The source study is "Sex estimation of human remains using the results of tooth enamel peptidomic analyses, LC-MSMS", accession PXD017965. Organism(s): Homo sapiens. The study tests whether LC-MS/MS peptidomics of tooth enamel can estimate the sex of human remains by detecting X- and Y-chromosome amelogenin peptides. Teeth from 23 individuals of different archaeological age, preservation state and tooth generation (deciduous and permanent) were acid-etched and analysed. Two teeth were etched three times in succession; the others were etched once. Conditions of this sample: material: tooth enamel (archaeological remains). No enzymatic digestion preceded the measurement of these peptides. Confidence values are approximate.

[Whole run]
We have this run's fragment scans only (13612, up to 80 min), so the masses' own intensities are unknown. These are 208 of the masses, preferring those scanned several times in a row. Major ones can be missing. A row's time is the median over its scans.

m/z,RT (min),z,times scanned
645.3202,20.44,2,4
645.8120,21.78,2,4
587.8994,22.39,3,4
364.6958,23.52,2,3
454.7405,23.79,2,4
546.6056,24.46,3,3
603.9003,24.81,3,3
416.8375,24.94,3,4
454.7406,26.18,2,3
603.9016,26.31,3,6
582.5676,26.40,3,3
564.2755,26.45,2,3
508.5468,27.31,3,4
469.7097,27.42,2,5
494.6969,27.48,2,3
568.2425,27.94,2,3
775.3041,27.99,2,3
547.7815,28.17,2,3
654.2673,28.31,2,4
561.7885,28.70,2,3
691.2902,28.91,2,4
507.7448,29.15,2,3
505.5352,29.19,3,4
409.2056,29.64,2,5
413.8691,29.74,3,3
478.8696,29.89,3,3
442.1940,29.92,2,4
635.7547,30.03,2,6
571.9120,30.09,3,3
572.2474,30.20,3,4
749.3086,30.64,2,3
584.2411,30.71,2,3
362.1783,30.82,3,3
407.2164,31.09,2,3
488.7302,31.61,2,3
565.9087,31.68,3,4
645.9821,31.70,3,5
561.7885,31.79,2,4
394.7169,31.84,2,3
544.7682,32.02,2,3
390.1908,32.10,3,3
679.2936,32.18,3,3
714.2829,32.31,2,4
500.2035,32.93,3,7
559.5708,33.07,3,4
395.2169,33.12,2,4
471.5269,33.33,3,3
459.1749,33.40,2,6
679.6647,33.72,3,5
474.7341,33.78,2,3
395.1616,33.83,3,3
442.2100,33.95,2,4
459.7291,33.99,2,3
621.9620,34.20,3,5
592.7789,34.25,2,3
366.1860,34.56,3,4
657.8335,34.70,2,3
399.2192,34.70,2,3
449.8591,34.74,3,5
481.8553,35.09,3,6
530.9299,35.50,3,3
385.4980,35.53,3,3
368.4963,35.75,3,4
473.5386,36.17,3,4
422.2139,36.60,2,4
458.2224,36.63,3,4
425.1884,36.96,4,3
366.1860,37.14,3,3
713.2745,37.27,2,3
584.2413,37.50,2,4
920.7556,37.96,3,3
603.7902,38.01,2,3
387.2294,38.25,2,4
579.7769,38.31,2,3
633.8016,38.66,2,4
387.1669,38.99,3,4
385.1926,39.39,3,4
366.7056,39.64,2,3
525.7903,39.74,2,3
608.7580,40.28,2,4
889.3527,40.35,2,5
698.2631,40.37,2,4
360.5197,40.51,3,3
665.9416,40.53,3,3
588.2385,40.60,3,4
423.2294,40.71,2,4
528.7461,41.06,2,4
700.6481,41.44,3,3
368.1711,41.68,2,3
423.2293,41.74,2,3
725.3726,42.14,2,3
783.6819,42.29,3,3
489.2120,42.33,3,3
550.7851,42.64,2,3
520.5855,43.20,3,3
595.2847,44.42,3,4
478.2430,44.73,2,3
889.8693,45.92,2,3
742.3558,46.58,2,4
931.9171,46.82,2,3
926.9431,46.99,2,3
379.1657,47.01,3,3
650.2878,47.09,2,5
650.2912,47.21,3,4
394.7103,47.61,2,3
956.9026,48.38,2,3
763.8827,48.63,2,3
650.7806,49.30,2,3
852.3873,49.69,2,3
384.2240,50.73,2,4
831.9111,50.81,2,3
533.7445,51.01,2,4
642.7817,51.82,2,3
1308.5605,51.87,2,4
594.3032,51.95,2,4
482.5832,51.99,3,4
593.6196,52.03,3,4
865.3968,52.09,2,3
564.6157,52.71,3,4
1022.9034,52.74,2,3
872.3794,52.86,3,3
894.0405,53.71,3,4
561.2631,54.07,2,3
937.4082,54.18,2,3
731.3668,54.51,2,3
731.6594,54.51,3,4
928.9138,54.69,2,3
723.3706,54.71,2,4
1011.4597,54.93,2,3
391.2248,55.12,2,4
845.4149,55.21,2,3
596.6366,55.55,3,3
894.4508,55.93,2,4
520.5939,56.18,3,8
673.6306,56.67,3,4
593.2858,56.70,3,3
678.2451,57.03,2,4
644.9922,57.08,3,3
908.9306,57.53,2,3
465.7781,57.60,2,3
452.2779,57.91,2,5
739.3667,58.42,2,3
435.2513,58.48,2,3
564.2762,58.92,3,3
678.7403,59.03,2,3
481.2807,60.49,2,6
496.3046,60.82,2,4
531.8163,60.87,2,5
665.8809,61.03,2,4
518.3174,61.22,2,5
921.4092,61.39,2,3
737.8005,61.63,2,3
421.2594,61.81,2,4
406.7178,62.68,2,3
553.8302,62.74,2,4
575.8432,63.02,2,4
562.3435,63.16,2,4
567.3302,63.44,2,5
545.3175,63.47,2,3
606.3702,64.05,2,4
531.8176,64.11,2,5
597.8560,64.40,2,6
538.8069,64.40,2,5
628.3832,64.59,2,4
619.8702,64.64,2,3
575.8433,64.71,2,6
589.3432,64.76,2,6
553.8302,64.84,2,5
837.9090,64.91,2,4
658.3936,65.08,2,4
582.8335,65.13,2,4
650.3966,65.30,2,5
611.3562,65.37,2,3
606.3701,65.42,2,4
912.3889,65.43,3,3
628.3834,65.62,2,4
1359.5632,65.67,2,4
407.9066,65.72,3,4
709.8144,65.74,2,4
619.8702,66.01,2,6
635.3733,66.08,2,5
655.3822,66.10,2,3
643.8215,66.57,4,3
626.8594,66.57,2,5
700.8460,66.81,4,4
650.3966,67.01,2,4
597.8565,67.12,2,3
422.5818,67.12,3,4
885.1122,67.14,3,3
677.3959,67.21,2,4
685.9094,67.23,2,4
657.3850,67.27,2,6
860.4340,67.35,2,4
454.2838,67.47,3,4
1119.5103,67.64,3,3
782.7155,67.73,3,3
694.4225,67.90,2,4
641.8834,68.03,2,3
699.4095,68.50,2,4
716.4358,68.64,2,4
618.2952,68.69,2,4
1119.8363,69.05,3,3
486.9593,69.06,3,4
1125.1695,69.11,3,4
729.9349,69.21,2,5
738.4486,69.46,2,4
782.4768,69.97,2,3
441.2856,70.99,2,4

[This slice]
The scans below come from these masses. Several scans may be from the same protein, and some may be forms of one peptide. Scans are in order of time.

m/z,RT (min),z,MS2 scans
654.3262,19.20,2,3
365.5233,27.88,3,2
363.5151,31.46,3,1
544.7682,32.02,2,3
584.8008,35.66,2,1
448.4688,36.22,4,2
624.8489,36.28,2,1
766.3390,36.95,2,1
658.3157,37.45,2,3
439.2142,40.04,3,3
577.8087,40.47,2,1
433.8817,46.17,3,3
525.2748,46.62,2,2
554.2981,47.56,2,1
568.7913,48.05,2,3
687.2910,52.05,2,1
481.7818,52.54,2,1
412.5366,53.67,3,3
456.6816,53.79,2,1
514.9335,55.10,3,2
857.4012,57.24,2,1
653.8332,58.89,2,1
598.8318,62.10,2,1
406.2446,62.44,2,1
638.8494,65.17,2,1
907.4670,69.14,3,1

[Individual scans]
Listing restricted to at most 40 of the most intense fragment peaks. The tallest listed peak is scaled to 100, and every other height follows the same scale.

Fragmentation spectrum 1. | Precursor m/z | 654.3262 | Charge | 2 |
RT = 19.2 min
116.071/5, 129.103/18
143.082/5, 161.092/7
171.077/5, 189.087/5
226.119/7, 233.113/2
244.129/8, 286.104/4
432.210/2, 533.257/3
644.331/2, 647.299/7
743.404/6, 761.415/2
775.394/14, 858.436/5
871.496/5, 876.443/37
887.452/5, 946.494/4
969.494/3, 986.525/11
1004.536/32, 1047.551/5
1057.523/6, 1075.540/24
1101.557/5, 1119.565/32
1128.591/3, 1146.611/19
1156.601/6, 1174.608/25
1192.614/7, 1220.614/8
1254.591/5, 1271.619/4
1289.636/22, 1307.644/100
Ion assignments: 233.113 -> y(2) +VD | 647.299 -> y(5) +REE | 775.394 -> y(6) +K | 876.443 -> y(7) +T | 1004.536 -> y(8) +K | 1119.565 -> y(9) +D | 1220.614 -> y(10) +T | 189.087 -> b(2) +ST | 432.210 -> b(4) +DK | 533.257 -> b(5) +T | 946.494 -> b(8) +KRE | 1075.540 -> b(9) +E | 1174.608 -> b(10) +V | 858.436 -> y(7)-H2O | 986.525 -> y(8)-H2O | 1101.557 -> y(9)-H2O | 171.077 -> b(2)-H2O | 286.104 -> b(3)-H2O | 644.331 -> b(6)-NH3 | 1057.523 -> b(9)-H2O | 1156.601 -> b(10)-H2O | 161.092 -> a(2) | 1146.611 -> a(10) | 1307.644 -> precursor | 244.129 -> int DK
Rank 1: STDKTKREEVD 99%
Protein: Amelogenin, X isoform (AMELX, Q99217)

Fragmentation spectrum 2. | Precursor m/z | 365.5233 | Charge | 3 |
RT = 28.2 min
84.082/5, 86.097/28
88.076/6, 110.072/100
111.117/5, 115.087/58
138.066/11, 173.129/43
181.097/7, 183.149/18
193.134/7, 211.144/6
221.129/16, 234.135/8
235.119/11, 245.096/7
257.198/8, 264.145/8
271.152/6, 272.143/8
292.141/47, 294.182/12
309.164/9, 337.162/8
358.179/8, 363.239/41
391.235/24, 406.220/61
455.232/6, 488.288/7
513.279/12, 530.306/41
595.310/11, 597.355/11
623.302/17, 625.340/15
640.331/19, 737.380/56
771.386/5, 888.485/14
Ion assignments: 115.087 -> y(1) +P-(amid) | 309.164 -> y(3) +GH | 406.220 -> y(4) +P | 272.143 -> y(5) 2+ +H | 640.331 -> y(6) +P | 737.380 -> y(7) +P | 245.096 -> b(2) +M(ox)P | 358.179 -> b(3) +L | 455.232 -> b(4) +P | 234.135 -> y(2)-H2O | 181.097 -> b(2)-CH4SO | 294.182 -> b(3)-CH4SO | 391.235 -> b(4)-CH4SO | 488.288 -> b(5)-CH4SO | 183.149 -> int PL-CO | 211.144 -> int PL | 235.119 -> int PH | 292.141 -> int HPG | 623.302 -> int PPHPGH | 86.097 -> imm. L/I | 110.072 -> imm. H
Rank 1: M(ox)PLPPHPGHP-(amid) 99%
Protein: Amelogenin, X isoform (AMELX, Q99217) (or a close relative)

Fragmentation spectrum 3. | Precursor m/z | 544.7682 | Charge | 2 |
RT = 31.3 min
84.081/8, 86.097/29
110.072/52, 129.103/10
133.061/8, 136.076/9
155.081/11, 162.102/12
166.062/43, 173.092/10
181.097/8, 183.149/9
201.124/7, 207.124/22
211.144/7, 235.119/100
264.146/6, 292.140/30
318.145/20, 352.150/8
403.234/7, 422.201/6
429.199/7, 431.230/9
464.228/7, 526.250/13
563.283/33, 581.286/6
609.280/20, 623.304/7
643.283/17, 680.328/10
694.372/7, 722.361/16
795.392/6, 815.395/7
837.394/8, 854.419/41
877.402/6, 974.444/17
Ion assignments: 133.061 -> y(1) +N | 563.283 -> y(5) | 854.419 -> y(8) +PGH | 235.119 -> b(2) +PH | 526.250 -> b(5) +PGH | 623.304 -> b(6) +P | 680.328 -> b(7) +G | 422.201 -> b(8) 2+ +Y | 837.394 -> y(8)-NH3 | 974.444 -> y(9)-NH3 | 207.124 -> a(2) | 155.081 -> int PG | 292.140 -> int HPG | 318.145 -> int PGY | 429.199 -> int HPGH | 431.230 -> int PGYI | 609.280 -> int PGHPGY | 86.097 -> imm. L/I | 110.072 -> imm. H | 136.076 -> imm. Y
Rank 1: PHPGHPGYIN 99%
Protein: Amelogenin, X isoform (AMELX, Q99217) (or a close relative)

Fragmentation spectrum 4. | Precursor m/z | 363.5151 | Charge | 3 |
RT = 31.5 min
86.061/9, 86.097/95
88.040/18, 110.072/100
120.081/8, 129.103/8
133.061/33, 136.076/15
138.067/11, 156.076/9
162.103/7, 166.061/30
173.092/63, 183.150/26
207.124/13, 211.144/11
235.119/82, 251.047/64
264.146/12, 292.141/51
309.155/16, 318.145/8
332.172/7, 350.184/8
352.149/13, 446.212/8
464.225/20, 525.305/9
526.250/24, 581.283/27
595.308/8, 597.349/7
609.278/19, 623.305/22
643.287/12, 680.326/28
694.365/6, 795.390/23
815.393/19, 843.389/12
The same neutral mass as scan 3, at another charge and at about the same time. Shared peaks include scan 3's b(2), b(5), b(6), b(7) and y(1).
Ion assignments: 133.061 -> y(1) +N | 235.119 -> b(2) +PH | 332.172 -> b(3) +P | 526.250 -> b(5) +GH | 623.305 -> b(6) +P | 680.326 -> b(7) +G | 843.389 -> b(8) +Y | 207.124 -> a(2) | 595.308 -> a(6) | 815.393 -> a(8) | 292.141 -> int HPG | 318.145 -> int PGY | 446.212 -> int PGHPG | 609.278 -> int PGHPGY | 86.097 -> imm. L/I | 110.072 -> imm. H | 136.076 -> imm. Y
Rank 1: PHPGHPGYIN 99%
Protein: Amelogenin, X isoform (AMELX, Q99217) (or a close relative)

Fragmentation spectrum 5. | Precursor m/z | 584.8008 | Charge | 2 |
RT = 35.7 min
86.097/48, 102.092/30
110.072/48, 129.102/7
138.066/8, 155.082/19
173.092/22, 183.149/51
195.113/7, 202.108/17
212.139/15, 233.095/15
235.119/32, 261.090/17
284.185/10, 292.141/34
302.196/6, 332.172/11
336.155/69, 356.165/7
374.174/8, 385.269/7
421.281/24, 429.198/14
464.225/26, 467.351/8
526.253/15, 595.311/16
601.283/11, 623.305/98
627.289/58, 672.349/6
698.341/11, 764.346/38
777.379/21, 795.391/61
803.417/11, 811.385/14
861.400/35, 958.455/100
Ion assignments: 336.155 -> y(3) +PGY | 627.289 -> y(6) +PGH | 764.346 -> y(7) +H | 861.400 -> y(8) +P | 958.455 -> y(9) +P | 183.149 -> a(2) | 155.082 -> int PG | 195.113 -> int PP | 235.119 -> int PH | 292.141 -> int HPG | 332.172 -> int PPH | 429.198 -> int HPGH | 526.253 -> int PHPGH | 623.305 -> int PPHPGH | 86.097 -> imm. L/I | 110.072 -> imm. H
Rank 1: PLPPHPGHPGY 98%
Protein: Amelogenin, X isoform (AMELX, Q99217) (or a close relative)

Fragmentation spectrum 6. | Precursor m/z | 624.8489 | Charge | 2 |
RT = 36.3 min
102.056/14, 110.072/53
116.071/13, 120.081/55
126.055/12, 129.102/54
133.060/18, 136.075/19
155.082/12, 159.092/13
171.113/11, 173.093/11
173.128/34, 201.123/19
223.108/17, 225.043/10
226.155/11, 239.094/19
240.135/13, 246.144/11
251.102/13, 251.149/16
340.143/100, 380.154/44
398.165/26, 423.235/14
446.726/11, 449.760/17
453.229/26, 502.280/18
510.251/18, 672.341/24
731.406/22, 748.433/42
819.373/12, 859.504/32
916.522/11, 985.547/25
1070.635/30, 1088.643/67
Ion assignments: 133.060 -> y(2) +GG | 246.144 -> y(3) +L | 201.123 -> b(2) +SL | 731.406 -> b(7) | 859.504 -> b(8) +K | 916.522 -> b(9) +G | 502.280 -> b(10) 2+ +S | 449.760 -> b(9)-H2O 2+ | 985.547 -> b(10)-H2O | 173.128 -> a(2)
Rank 1: SLRISSSKGSLGG 99%
Protein: Keratin, type I cytoskeletal 10 (KRT10, P13645) (or a close relative), a common contaminant

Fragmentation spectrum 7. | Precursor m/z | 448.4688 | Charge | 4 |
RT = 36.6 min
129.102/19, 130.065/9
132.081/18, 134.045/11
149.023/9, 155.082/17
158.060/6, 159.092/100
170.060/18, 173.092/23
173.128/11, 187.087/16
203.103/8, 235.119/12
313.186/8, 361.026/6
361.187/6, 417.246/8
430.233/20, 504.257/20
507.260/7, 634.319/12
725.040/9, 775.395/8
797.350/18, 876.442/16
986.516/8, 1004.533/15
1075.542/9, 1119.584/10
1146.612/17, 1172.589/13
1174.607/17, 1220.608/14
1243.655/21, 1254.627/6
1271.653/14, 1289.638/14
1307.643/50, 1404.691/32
Compared with scan 1, this peptide measures about 483.21 Da heavier. Shared peaks include that scan's y(6), y(7), y(8) and y(10).
Ion assignments: 134.045 -> y(1) +D | 775.395 -> y(6) | 876.442 -> y(7) +T | 1004.533 -> y(8) +K | 1220.608 -> y(10) +TD | 1307.643 -> y(11) +S | 1404.691 -> y(12) +P | 986.516 -> y(8)-H2O | 1289.638 -> y(11)-H2O | 173.092 -> a(2) | 159.092 -> imm. W
Rank 1: EAWPSTDKTKREEVD 99%
Protein: Amelogenin, X isoform (AMELX, Q99217)

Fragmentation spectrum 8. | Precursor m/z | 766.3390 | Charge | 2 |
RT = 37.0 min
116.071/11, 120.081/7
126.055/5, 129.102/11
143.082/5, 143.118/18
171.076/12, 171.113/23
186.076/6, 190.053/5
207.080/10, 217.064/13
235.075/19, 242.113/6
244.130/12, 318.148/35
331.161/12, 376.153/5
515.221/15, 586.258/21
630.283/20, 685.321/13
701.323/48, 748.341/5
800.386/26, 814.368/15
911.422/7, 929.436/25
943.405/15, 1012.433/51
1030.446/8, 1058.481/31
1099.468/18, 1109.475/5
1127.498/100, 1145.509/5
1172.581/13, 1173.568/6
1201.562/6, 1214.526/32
Ion assignments: nothing assigned
Rank 1: unknown

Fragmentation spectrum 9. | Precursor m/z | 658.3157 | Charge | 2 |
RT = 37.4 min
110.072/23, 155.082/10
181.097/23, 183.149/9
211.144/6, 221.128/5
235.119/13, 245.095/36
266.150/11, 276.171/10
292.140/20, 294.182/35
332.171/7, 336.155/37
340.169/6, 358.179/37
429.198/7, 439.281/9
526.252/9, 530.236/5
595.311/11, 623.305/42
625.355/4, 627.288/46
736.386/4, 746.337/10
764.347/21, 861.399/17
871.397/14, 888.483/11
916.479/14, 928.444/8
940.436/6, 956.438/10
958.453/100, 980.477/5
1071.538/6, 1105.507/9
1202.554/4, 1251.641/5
Relative to scan 5, this peptide measures about 147.03 Da heavier. The peaks in common include that scan's y(3), y(6), y(7), y(8) and y(9).
Ion assignments: 336.155 -> y(3) +PGY | 530.236 -> y(5) +GH | 627.288 -> y(6) +P | 764.347 -> y(7) +H | 861.399 -> y(8) +P | 958.453 -> y(9) +P | 1071.538 -> y(10) +L | 245.095 -> b(2) +M(ox)P | 358.179 -> b(3) +L | 980.477 -> b(9) | 181.097 -> b(2)-CH4SO | 294.182 -> b(3)-CH4SO | 340.169 -> b(3)-H2O | 916.479 -> b(9)-CH4SO | 155.082 -> int PG | 183.149 -> int PL-CO | 211.144 -> int PL | 235.119 -> int PH | 292.140 -> int HPG | 332.171 -> int PPH | 429.198 -> int HPGH | 526.252 -> int PHPGH | 623.305 -> int PPHPGH | 110.072 -> imm. H
Rank 1: M(ox)PLPPHPGHPGY 99%
Protein: Amelogenin, X isoform (AMELX, Q99217) (or a close relative)

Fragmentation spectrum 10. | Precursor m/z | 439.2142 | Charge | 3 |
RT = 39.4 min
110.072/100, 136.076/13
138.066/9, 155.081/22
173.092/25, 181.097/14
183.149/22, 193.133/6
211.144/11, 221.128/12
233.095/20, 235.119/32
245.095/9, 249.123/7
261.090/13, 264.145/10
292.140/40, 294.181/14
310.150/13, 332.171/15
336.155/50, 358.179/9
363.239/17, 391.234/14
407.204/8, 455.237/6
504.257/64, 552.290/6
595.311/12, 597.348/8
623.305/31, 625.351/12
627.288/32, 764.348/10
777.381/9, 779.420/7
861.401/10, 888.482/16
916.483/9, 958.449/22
Same neutral mass as scan 9, at another charge, but 2 min later. The peaks in common include that scan's b(2), b(3), y(3), y(6), y(7), y(8) and y(9).
Ion assignments: 336.155 -> y(3) +PGY | 627.288 -> y(6) +PGH | 764.348 -> y(7) +H | 861.401 -> y(8) +P | 958.449 -> y(9) +P | 245.095 -> b(2) +M(ox)P | 358.179 -> b(3) +L | 455.237 -> b(4) +P | 552.290 -> b(5) +P | 181.097 -> b(2)-CH4SO | 294.181 -> b(3)-CH4SO | 391.234 -> b(4)-CH4SO | 779.420 -> b(8)-CH4SO | 916.483 -> b(9)-CH4SO | 292.140 -> int HPG | 332.171 -> int PPH | 623.305 -> int PPHPGH | 110.072 -> imm. H | 136.076 -> imm. Y
Rank 1: M(ox)PLPPHPGHPGY 99%
Protein: Amelogenin, X isoform (AMELX, Q99217) (or a close relative)

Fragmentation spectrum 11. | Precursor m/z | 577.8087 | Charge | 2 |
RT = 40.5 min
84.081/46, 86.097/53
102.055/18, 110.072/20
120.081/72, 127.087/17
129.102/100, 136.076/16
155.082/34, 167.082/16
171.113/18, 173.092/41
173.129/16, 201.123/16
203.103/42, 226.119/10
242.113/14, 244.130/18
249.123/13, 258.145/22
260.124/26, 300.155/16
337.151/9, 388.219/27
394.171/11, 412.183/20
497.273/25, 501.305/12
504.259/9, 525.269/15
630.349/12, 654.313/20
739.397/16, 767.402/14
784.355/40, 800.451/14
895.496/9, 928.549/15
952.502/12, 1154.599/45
Ion assignments: 203.103 -> y(2) +PS | 260.124 -> y(3) +G | 388.219 -> y(4) +K | 501.305 -> y(5) +I | 630.349 -> y(6) +E | 800.451 -> y(8) +GI | 928.549 -> y(9) +K | 412.183 -> b(4) | 525.269 -> b(5) +I | 654.313 -> b(6) +E | 767.402 -> b(7) +I | 895.496 -> b(8) +K | 952.502 -> b(9) +G | 242.113 -> y(3)-H2O | 337.151 -> b(3)-H2O | 394.171 -> b(4)-H2O | 497.273 -> a(5) | 739.397 -> a(7) | 300.155 -> int GIE | 84.081 -> imm. K-NH3 | 86.097 -> imm. L/I | 102.055 -> imm. E
Rank 1: (pyro)-QDKGIEIKGPS 99%
Protein: Dentin sialophosphoprotein (DSPP, Q9NZW4)

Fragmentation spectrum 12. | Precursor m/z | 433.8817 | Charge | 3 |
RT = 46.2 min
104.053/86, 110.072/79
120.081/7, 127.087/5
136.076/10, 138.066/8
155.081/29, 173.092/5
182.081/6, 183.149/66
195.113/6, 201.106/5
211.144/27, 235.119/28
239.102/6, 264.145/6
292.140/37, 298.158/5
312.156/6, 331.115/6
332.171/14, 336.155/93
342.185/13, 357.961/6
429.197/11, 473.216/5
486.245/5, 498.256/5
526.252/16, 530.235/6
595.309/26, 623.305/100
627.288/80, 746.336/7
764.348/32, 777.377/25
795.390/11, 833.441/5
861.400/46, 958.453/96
Compared with scan 9, this peptide measures about 15.99 Da lighter. The peaks in common include that scan's y(3), y(5), y(6), y(7), y(8) and y(9). Shifted by that mass: scan 9's b(3) to 342.185.
Ion assignments: 182.081 -> y(1) +Y | 239.102 -> y(2) +G | 336.155 -> y(3) +P | 473.216 -> y(4) +H | 530.235 -> y(5) +G | 627.288 -> y(6) +P | 764.348 -> y(7) +H | 861.400 -> y(8) +P | 958.453 -> y(9) +P | 342.185 -> b(3) +MPL | 201.106 -> a(2) | 127.087 -> int PG-CO | 155.081 -> int PG | 183.149 -> int PL-CO | 195.113 -> int PP | 211.144 -> int PL | 235.119 -> int PH | 292.140 -> int HPG | 332.171 -> int PPH | 429.197 -> int HPGH | 486.245 -> int PPHPG | 526.252 -> int PHPGH | 623.305 -> int PPHPGH | 104.053 -> imm. M | 110.072 -> imm. H | 136.076 -> imm. Y
Rank 1: MPLPPHPGHPGY 99%
Protein: Amelogenin, X isoform (AMELX, Q99217) (or a close relative)

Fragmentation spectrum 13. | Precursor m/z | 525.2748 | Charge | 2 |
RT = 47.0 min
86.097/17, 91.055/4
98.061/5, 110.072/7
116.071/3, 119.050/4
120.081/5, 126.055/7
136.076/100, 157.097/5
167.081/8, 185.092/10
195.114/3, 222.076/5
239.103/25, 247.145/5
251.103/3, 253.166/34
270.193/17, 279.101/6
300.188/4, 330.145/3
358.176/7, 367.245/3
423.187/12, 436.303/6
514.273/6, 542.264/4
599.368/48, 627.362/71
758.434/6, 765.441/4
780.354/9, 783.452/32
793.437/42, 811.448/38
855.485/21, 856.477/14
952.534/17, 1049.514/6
Ion assignments: 239.103 -> y(2) +YG | 423.187 -> y(4) +PS | 780.354 -> y(7) +PPY | 270.193 -> b(2) +IR | 367.245 -> b(3) +P | 627.362 -> b(5) +PY | 811.448 -> b(7) +PS | 253.166 -> b(2)-NH3 | 793.437 -> b(7)-H2O | 599.368 -> a(5) | 783.452 -> a(7) | 157.097 -> int PS-CO | 167.081 -> int PS-H2O | 185.092 -> int PS | 195.114 -> int PP | 251.103 -> int SY | 358.176 -> int PPY | 542.264 -> int PPYPS | 86.097 -> imm. L/I | 136.076 -> imm. Y
Rank 1: IRPPYPSYG 95%
Protein: Amelogenin, X isoform (AMELX, Q99217)

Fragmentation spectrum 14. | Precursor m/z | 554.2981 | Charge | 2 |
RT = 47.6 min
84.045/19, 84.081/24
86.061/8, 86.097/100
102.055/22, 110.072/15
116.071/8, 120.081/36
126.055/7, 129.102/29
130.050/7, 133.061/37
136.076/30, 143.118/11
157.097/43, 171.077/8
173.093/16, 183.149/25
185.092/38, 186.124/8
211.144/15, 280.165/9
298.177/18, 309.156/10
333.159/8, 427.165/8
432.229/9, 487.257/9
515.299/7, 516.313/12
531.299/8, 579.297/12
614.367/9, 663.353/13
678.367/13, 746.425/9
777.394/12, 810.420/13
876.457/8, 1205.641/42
Ion assignments: 133.061 -> y(1) +N | 516.313 -> y(5) | 663.353 -> y(6) +M(ox) | 810.420 -> y(7) +F | 185.092 -> b(2) +SP | 298.177 -> b(3) +L | 777.394 -> b(7) | 876.457 -> b(8) +V | 746.425 -> y(7)-CH4SO | 280.165 -> b(3)-H2O | 157.097 -> a(2) | 183.149 -> int PL-CO | 186.124 -> int GK | 211.144 -> int PL | 333.159 -> int M(ox)GK | 432.229 -> int M(ox)GKV | 84.081 -> imm. K-NH3 | 86.097 -> imm. L/I | 120.081 -> imm. F
Rank 1: SPLFM(ox)GKVVN 99%
Protein: Alpha-1-antitrypsin (SERPINA1, P01009)

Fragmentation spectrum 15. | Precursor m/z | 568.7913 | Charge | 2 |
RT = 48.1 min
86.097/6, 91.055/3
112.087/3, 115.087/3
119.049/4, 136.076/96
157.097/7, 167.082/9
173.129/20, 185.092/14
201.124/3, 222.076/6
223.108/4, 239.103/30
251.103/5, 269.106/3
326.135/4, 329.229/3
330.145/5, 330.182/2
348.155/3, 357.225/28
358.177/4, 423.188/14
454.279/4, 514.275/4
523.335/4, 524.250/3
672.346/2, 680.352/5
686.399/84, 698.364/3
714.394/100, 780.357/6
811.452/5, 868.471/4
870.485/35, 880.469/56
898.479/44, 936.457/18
Relative to scan 13, this peptide measures about 87.03 Da heavier. The peaks in common include that scan's y(2), y(4) and y(7). Moved by the same mass: scan 13's b(2) to 357.225 (b(3) here), b(3) to 454.279 (b(4) here), b(5) to 714.394 (b(6) here), b(7) to 898.479 (b(8) here).
Ion assignments: 239.103 -> y(2) +YG | 326.135 -> y(3) +S | 423.188 -> y(4) +P | 780.357 -> y(7) +PPY | 936.457 -> y(8) +R | 201.124 -> b(2) +SI | 357.225 -> b(3) +R | 454.279 -> b(4) +P | 714.394 -> b(6) +PY | 811.452 -> b(7) +P | 898.479 -> b(8) +S | 880.469 -> b(8)-H2O | 173.129 -> a(2) | 329.229 -> a(3) | 686.399 -> a(6) | 870.485 -> a(8) | 157.097 -> int PS-CO | 167.082 -> int PS-H2O | 185.092 -> int PS | 223.108 -> int SY-CO | 251.103 -> int SY | 330.145 -> int YPS-H2O | 348.155 -> int YPS | 358.177 -> int PPY | 514.275 -> int RPPY | 86.097 -> imm. L/I | 112.087 -> imm. R-NH3 | 136.076 -> imm. Y
Rank 1: SIRPPYPSYG 99%
Protein: Amelogenin, X isoform (AMELX, Q99217)

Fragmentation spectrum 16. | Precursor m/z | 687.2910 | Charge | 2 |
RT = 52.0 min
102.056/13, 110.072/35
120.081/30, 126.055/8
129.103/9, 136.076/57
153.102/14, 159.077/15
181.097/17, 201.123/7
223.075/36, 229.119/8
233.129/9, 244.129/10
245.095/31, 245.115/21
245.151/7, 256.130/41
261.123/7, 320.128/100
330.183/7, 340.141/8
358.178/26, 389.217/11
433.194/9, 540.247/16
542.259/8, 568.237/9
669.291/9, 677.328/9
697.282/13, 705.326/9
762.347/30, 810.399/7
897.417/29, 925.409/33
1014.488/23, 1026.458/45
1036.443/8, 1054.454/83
Ion assignments: 223.075 -> y(2) +M(ox)G | 320.128 -> y(3) +P | 358.178 -> b(3) +PPY | 542.259 -> b(5) +PS | 705.326 -> b(6) +Y | 762.347 -> b(7) +G | 925.409 -> b(8) +Y | 1054.454 -> b(9) +E | 159.077 -> y(2)-CH4SO | 256.130 -> y(3)-CH4SO | 1036.443 -> b(9)-H2O | 330.183 -> a(3) | 677.328 -> a(6) | 897.417 -> a(8) | 1026.458 -> a(9) | 233.129 -> int PY-CO | 245.095 -> int PM(ox) | 261.123 -> int PY | 568.237 -> int PSYGY | 697.282 -> int PSYGYE | 102.056 -> imm. E | 136.076 -> imm. Y
Rank 1: PPYPSYGYEPM(ox)G 99%
Protein: Amelogenin, X isoform (AMELX, Q99217)

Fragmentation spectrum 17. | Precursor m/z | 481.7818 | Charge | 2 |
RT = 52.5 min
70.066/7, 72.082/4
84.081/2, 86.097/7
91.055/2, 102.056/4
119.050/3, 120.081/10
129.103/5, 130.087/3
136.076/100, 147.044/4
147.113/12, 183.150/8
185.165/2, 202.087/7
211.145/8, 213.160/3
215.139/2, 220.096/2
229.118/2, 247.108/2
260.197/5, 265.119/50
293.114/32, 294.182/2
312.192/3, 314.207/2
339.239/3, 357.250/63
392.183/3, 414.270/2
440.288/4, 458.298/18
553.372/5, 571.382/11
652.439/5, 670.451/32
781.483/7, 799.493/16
Ion assignments: 147.113 -> y(1) +K | 260.197 -> y(2) +L | 357.250 -> y(3) +P | 458.298 -> y(4) +T | 571.382 -> y(5) +L | 670.451 -> y(6) +V | 799.493 -> y(7) +E | 293.114 -> b(2) +YE | 392.183 -> b(3) +V | 129.103 -> y(1)-H2O | 130.087 -> y(1)-NH3 | 339.239 -> y(3)-H2O | 440.288 -> y(4)-H2O | 553.372 -> y(5)-H2O | 652.439 -> y(6)-H2O | 781.483 -> y(7)-H2O | 265.119 -> a(2) | 183.150 -> int PL-CO | 185.165 -> int VL-CO | 211.145 -> int PL | 213.160 -> int VL | 215.139 -> int LT | 229.118 -> int EV | 294.182 -> int LTP-H2O | 312.192 -> int LTP | 314.207 -> int VLT | 70.066 -> imm. P | 72.082 -> imm. V | 84.081 -> imm. K-NH3 | 86.097 -> imm. L/I | 102.056 -> imm. E | 136.076 -> imm. Y
Rank 1: YEVLTPLK 99%
Protein: Amelogenin, X isoform (AMELX, Q99217)

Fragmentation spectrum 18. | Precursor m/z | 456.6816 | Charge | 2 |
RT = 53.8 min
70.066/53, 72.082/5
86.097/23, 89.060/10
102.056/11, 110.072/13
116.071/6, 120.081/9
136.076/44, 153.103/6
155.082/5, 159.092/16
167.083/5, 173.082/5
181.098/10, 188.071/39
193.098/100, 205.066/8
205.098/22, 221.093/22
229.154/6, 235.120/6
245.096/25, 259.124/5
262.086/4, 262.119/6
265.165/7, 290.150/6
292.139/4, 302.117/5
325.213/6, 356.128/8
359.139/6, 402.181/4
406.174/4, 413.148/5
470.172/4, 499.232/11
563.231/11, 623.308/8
Ion assignments: 205.098 -> y(1) +W | 262.119 -> y(2) +G | 563.231 -> y(5) +PM(ox)G | 221.093 -> b(2) +GY | 402.181 -> y(4)-CH4SO | 499.232 -> y(5)-CH4SO | 193.098 -> a(2) | 205.066 -> int M(ox)G | 245.096 -> int PM(ox) | 262.086 -> int M(ox)GG | 302.117 -> int PM(ox)G | 359.139 -> int PM(ox)GG | 70.066 -> imm. P | 102.056 -> imm. E | 136.076 -> imm. Y | 159.092 -> imm. W
Rank 1: GYEPM(ox)GGW 80%
Protein: Amelogenin, X isoform (AMELX, Q99217) (or a close relative), if the peptide is right

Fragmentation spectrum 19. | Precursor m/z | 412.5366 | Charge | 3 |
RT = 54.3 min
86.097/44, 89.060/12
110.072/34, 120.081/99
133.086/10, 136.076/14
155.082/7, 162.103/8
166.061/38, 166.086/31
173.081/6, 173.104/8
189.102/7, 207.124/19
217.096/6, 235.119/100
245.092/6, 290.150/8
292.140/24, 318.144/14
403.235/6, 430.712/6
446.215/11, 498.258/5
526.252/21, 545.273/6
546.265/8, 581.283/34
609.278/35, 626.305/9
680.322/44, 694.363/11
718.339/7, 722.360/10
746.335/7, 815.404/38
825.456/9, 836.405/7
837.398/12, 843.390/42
Relative to scan 4, this peptide measures about 147.06 Da heavier. Recurring here: scan 4's b(2), b(5), b(7) and b(8).
Ion assignments: 166.086 -> y(1) +F | 235.119 -> b(2) +PH | 526.252 -> b(5) +PGH | 680.322 -> b(7) +PG | 843.390 -> b(8) +Y | 207.124 -> a(2) | 498.258 -> a(5) | 155.082 -> int PG | 292.140 -> int HPG | 318.144 -> int PGY | 446.215 -> int PGHPG | 545.273 -> int PGYIN | 609.278 -> int PGHPGY | 86.097 -> imm. L/I | 110.072 -> imm. H | 120.081 -> imm. F | 136.076 -> imm. Y
Rank 1: PHPGHPGYINF 98%
Protein: Amelogenin, X isoform (AMELX, Q99217) (or a close relative)

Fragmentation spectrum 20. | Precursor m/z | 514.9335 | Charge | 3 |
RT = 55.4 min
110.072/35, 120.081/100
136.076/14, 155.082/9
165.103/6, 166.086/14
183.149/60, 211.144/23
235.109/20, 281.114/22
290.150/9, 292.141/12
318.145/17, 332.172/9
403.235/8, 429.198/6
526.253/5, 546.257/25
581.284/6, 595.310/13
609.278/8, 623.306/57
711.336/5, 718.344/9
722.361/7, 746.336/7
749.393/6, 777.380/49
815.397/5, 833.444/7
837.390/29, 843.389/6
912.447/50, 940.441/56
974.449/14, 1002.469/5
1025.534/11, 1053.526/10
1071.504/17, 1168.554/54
Ion assignments: 166.086 -> y(1) +F | 211.144 -> b(2) +PL | 833.444 -> b(8) | 183.149 -> a(2) | 292.141 -> int HPG | 318.145 -> int PGY | 332.172 -> int PPH | 429.198 -> int HPGH | 526.253 -> int PHPGH | 609.278 -> int PGHPGY | 623.306 -> int PPHPGH | 110.072 -> imm. H | 120.081 -> imm. F | 136.076 -> imm. Y
Rank 1: PLPPHPGHPGYINF 60%
Protein: Amelogenin, X isoform (AMELX, Q99217) (or a close relative), if the peptide is right

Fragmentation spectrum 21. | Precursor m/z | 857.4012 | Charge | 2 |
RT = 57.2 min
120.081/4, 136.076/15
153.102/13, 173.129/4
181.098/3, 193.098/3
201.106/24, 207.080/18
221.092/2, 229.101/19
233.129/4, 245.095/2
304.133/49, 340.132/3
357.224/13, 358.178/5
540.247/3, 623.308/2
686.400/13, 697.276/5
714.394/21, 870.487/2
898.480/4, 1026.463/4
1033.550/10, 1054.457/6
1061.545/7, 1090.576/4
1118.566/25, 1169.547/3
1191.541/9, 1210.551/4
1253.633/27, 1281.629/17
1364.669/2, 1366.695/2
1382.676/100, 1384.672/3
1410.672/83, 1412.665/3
Compared with scan 15, the neutral mass is about 577.22 Da heavier. Shared peaks include that scan's b(3), b(6) and b(8).
Ion assignments: 207.080 -> y(2) +MG | 304.133 -> y(3) +P | 357.224 -> b(3) +SIR | 714.394 -> b(6) +PPY | 898.480 -> b(8) +PS | 1061.545 -> b(9) +Y | 1118.566 -> b(10) +G | 1281.629 -> b(11) +Y | 1410.672 -> b(12) +E | 173.129 -> a(2) | 686.400 -> a(6) | 870.487 -> a(8) | 1033.550 -> a(9) | 1090.576 -> a(10) | 1253.633 -> a(11) | 1382.676 -> a(12) | 193.098 -> int YG-CO | 201.106 -> int PM-CO | 221.092 -> int YG | 229.101 -> int PM | 358.178 -> int PPY | 136.076 -> imm. Y
Rank 1: SIRPPYPSYGYEPMG 99%
Protein: Amelogenin, X isoform (AMELX, Q99217)

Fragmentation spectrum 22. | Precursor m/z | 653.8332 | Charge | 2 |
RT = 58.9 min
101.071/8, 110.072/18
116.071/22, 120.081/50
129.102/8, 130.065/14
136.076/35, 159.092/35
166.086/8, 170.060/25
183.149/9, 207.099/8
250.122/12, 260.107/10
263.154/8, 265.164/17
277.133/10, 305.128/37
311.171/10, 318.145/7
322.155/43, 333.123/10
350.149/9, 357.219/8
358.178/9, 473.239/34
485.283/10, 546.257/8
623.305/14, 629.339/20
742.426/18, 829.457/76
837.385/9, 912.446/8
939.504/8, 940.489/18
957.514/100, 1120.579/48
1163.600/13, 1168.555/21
Ion assignments: 116.071 -> y(1) +P | 473.239 -> y(4) +PPY | 629.339 -> y(5) +R | 742.426 -> y(6) +I | 829.457 -> y(7) +S | 957.514 -> y(8) +Q | 1120.579 -> y(9) +Y | 350.149 -> b(2) +WY | 358.178 -> y(3)-H2O | 939.504 -> y(8)-H2O | 940.489 -> y(8)-NH3 | 322.155 -> a(2) | 485.283 -> int QSIR | 101.071 -> imm. Q | 136.076 -> imm. Y | 159.092 -> imm. W
Rank 1: WYQSIRPPYP 99%
Protein: Amelogenin, X isoform (AMELX, Q99217)

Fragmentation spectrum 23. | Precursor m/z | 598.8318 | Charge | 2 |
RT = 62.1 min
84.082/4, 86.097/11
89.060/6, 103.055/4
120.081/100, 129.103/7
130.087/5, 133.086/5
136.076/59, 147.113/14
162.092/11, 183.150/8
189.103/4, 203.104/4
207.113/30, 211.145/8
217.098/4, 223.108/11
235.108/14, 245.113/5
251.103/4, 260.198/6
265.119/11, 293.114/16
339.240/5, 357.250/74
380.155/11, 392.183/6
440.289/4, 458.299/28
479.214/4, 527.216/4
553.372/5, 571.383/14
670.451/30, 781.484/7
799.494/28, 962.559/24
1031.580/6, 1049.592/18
Relative to scan 17, the neutral mass is about 234.10 Da heavier. The peaks in common include that scan's y(1), y(2), y(3), y(4), y(5), y(6) and y(7). Shifted by that mass: scan 17's b(2) to 527.216 (b(4) here).
Ion assignments: 147.113 -> y(1) +K | 260.198 -> y(2) +L | 357.250 -> y(3) +P | 458.299 -> y(4) +T | 571.383 -> y(5) +L | 670.451 -> y(6) +V | 799.494 -> y(7) +E | 962.559 -> y(8) +Y | 1049.592 -> y(9) +S | 235.108 -> b(2) +FS | 527.216 -> b(4) +YE | 129.103 -> y(1)-H2O | 130.087 -> y(1)-NH3 | 339.240 -> y(3)-H2O | 440.289 -> y(4)-H2O | 553.372 -> y(5)-H2O | 781.484 -> y(7)-H2O | 1031.580 -> y(9)-H2O | 217.098 -> b(2)-H2O | 207.113 -> a(2) | 183.150 -> int PL-CO | 211.145 -> int PL | 223.108 -> int SY-CO | 251.103 -> int SY | 265.119 -> int YE-CO | 293.114 -> int YE | 392.183 -> int YEV | 479.214 -> int SYEV | 84.082 -> imm. K-NH3 | 86.097 -> imm. L/I | 120.081 -> imm. F | 136.076 -> imm. Y
Rank 1: FSYEVLTPLK 99%
Protein: Amelogenin, X isoform (AMELX, Q99217)

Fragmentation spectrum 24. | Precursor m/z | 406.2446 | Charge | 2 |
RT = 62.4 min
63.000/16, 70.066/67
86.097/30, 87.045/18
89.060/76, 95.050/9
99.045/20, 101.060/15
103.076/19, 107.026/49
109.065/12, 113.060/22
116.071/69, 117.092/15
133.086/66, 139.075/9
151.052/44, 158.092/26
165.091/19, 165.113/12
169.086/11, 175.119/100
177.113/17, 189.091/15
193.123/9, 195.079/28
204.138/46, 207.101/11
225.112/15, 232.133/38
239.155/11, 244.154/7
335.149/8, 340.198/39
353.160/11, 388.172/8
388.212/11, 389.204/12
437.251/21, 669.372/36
Ion assignments: nothing assigned
Rank 1: no peptide assigned

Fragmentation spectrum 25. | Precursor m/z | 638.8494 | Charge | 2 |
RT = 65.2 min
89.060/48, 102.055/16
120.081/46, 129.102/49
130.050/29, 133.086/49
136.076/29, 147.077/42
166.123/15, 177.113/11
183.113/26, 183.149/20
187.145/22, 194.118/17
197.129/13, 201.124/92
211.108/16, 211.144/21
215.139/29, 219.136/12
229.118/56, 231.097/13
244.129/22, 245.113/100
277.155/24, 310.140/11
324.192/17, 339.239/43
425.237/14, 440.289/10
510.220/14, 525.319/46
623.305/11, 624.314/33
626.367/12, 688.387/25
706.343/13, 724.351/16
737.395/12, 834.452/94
Ion assignments: 147.077 -> y(1) +Q | 310.140 -> y(2) +Y | 624.314 -> y(4) +KW | 737.395 -> y(5) +L | 834.452 -> y(6) +P | 229.118 -> b(2) +EV | 130.050 -> y(1)-NH3 | 211.108 -> b(2)-H2O | 324.192 -> b(3)-H2O | 425.237 -> b(4)-H2O | 102.055 -> a(1) | 201.124 -> a(2) | 339.239 -> int PLK | 440.289 -> int TPLK | 525.319 -> int PLKW | 688.387 -> int PLKWY | 136.076 -> imm. Y
Rank 1: EVLTPLKWYQ 99%
Protein: Amelogenin, X isoform (AMELX, Q99217)

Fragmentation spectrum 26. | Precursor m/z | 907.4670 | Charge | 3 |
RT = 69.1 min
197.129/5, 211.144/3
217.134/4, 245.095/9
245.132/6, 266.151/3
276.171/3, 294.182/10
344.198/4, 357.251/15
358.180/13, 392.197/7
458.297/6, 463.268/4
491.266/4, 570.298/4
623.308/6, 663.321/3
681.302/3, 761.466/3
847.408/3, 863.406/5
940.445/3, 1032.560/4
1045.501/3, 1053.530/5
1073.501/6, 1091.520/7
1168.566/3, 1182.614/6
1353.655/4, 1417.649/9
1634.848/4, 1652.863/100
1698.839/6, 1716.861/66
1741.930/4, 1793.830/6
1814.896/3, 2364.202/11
Ion assignments: 357.251 -> y(3) +PLK | 458.297 -> y(4) +T | 245.095 -> b(2) +M(ox)P | 358.180 -> b(3) +L | 1032.560 -> y(9)-NH3 | 294.182 -> b(3)-CH4SO
Rank 1: M(ox)PLPPHPGHPGYINFSYEVLTPLK 60%
Protein: Amelogenin, X isoform (AMELX, Q99217), if the peptide is right

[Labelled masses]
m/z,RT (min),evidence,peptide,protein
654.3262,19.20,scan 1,STDKTKREEVD,AMELX
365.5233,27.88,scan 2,M(ox)PLPPHPGHP-(amid),AMELX (or a close relative)
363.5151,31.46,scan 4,PHPGHPGYIN,AMELX (or a close relative)
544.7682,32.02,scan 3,PHPGHPGYIN,AMELX (or a close relative)
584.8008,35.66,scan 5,PLPPHPGHPGY,AMELX (or a close relative)
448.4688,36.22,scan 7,EAWPSTDKTKREEVD,AMELX
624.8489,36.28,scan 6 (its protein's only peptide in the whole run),SLRISSSKGSLGG,"KRT10 (or a close relative), a contaminant (rests on one peptide)"
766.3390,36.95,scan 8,unknown,-
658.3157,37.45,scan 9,M(ox)PLPPHPGHPGY,AMELX (or a close relative)
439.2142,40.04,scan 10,M(ox)PLPPHPGHPGY,AMELX (or a close relative)
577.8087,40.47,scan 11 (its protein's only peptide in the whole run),(pyro)-QDKGIEIKGPS,DSPP (rests on one peptide)
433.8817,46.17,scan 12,MPLPPHPGHPGY,AMELX (or a close relative)
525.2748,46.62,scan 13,IRPPYPSYG,AMELX
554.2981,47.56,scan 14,SPLFM(ox)GKVVN,SERPINA1
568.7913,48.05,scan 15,SIRPPYPSYG,AMELX
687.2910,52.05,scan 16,PPYPSYGYEPM(ox)G,AMELX
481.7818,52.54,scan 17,YEVLTPLK,AMELX
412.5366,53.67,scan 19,PHPGHPGYINF,AMELX (or a close relative)
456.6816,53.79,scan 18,GYEPM(ox)GGW (uncertain),"AMELX (or a close relative), if the peptide is right"
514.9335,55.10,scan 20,PLPPHPGHPGYINF (uncertain),"AMELX (or a close relative), if the peptide is right"
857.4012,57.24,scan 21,SIRPPYPSYGYEPMG,AMELX
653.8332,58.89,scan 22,WYQSIRPPYP,AMELX
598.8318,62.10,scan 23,FSYEVLTPLK,AMELX
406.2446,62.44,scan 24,unknown,-
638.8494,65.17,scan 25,EVLTPLKWYQ,AMELX
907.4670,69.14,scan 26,M(ox)PLPPHPGHPGYINFSYEVLTPLK (uncertain),"AMELX, if the peptide is right"

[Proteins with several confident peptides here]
- Scans 1, 2, 3, 4, 5, 7, 9, 10, 12, 13, 15, 16, 17, 19, 21, 22, 23 and 25: 15 peptides of Amelogenin, X isoform (AMELX, Q99217). These scans cover residues 17-58 and 177-191 of its 191 residues. 5 of the peptides could also come from a close relative. Scans 18, 20 and 26 may belong here too.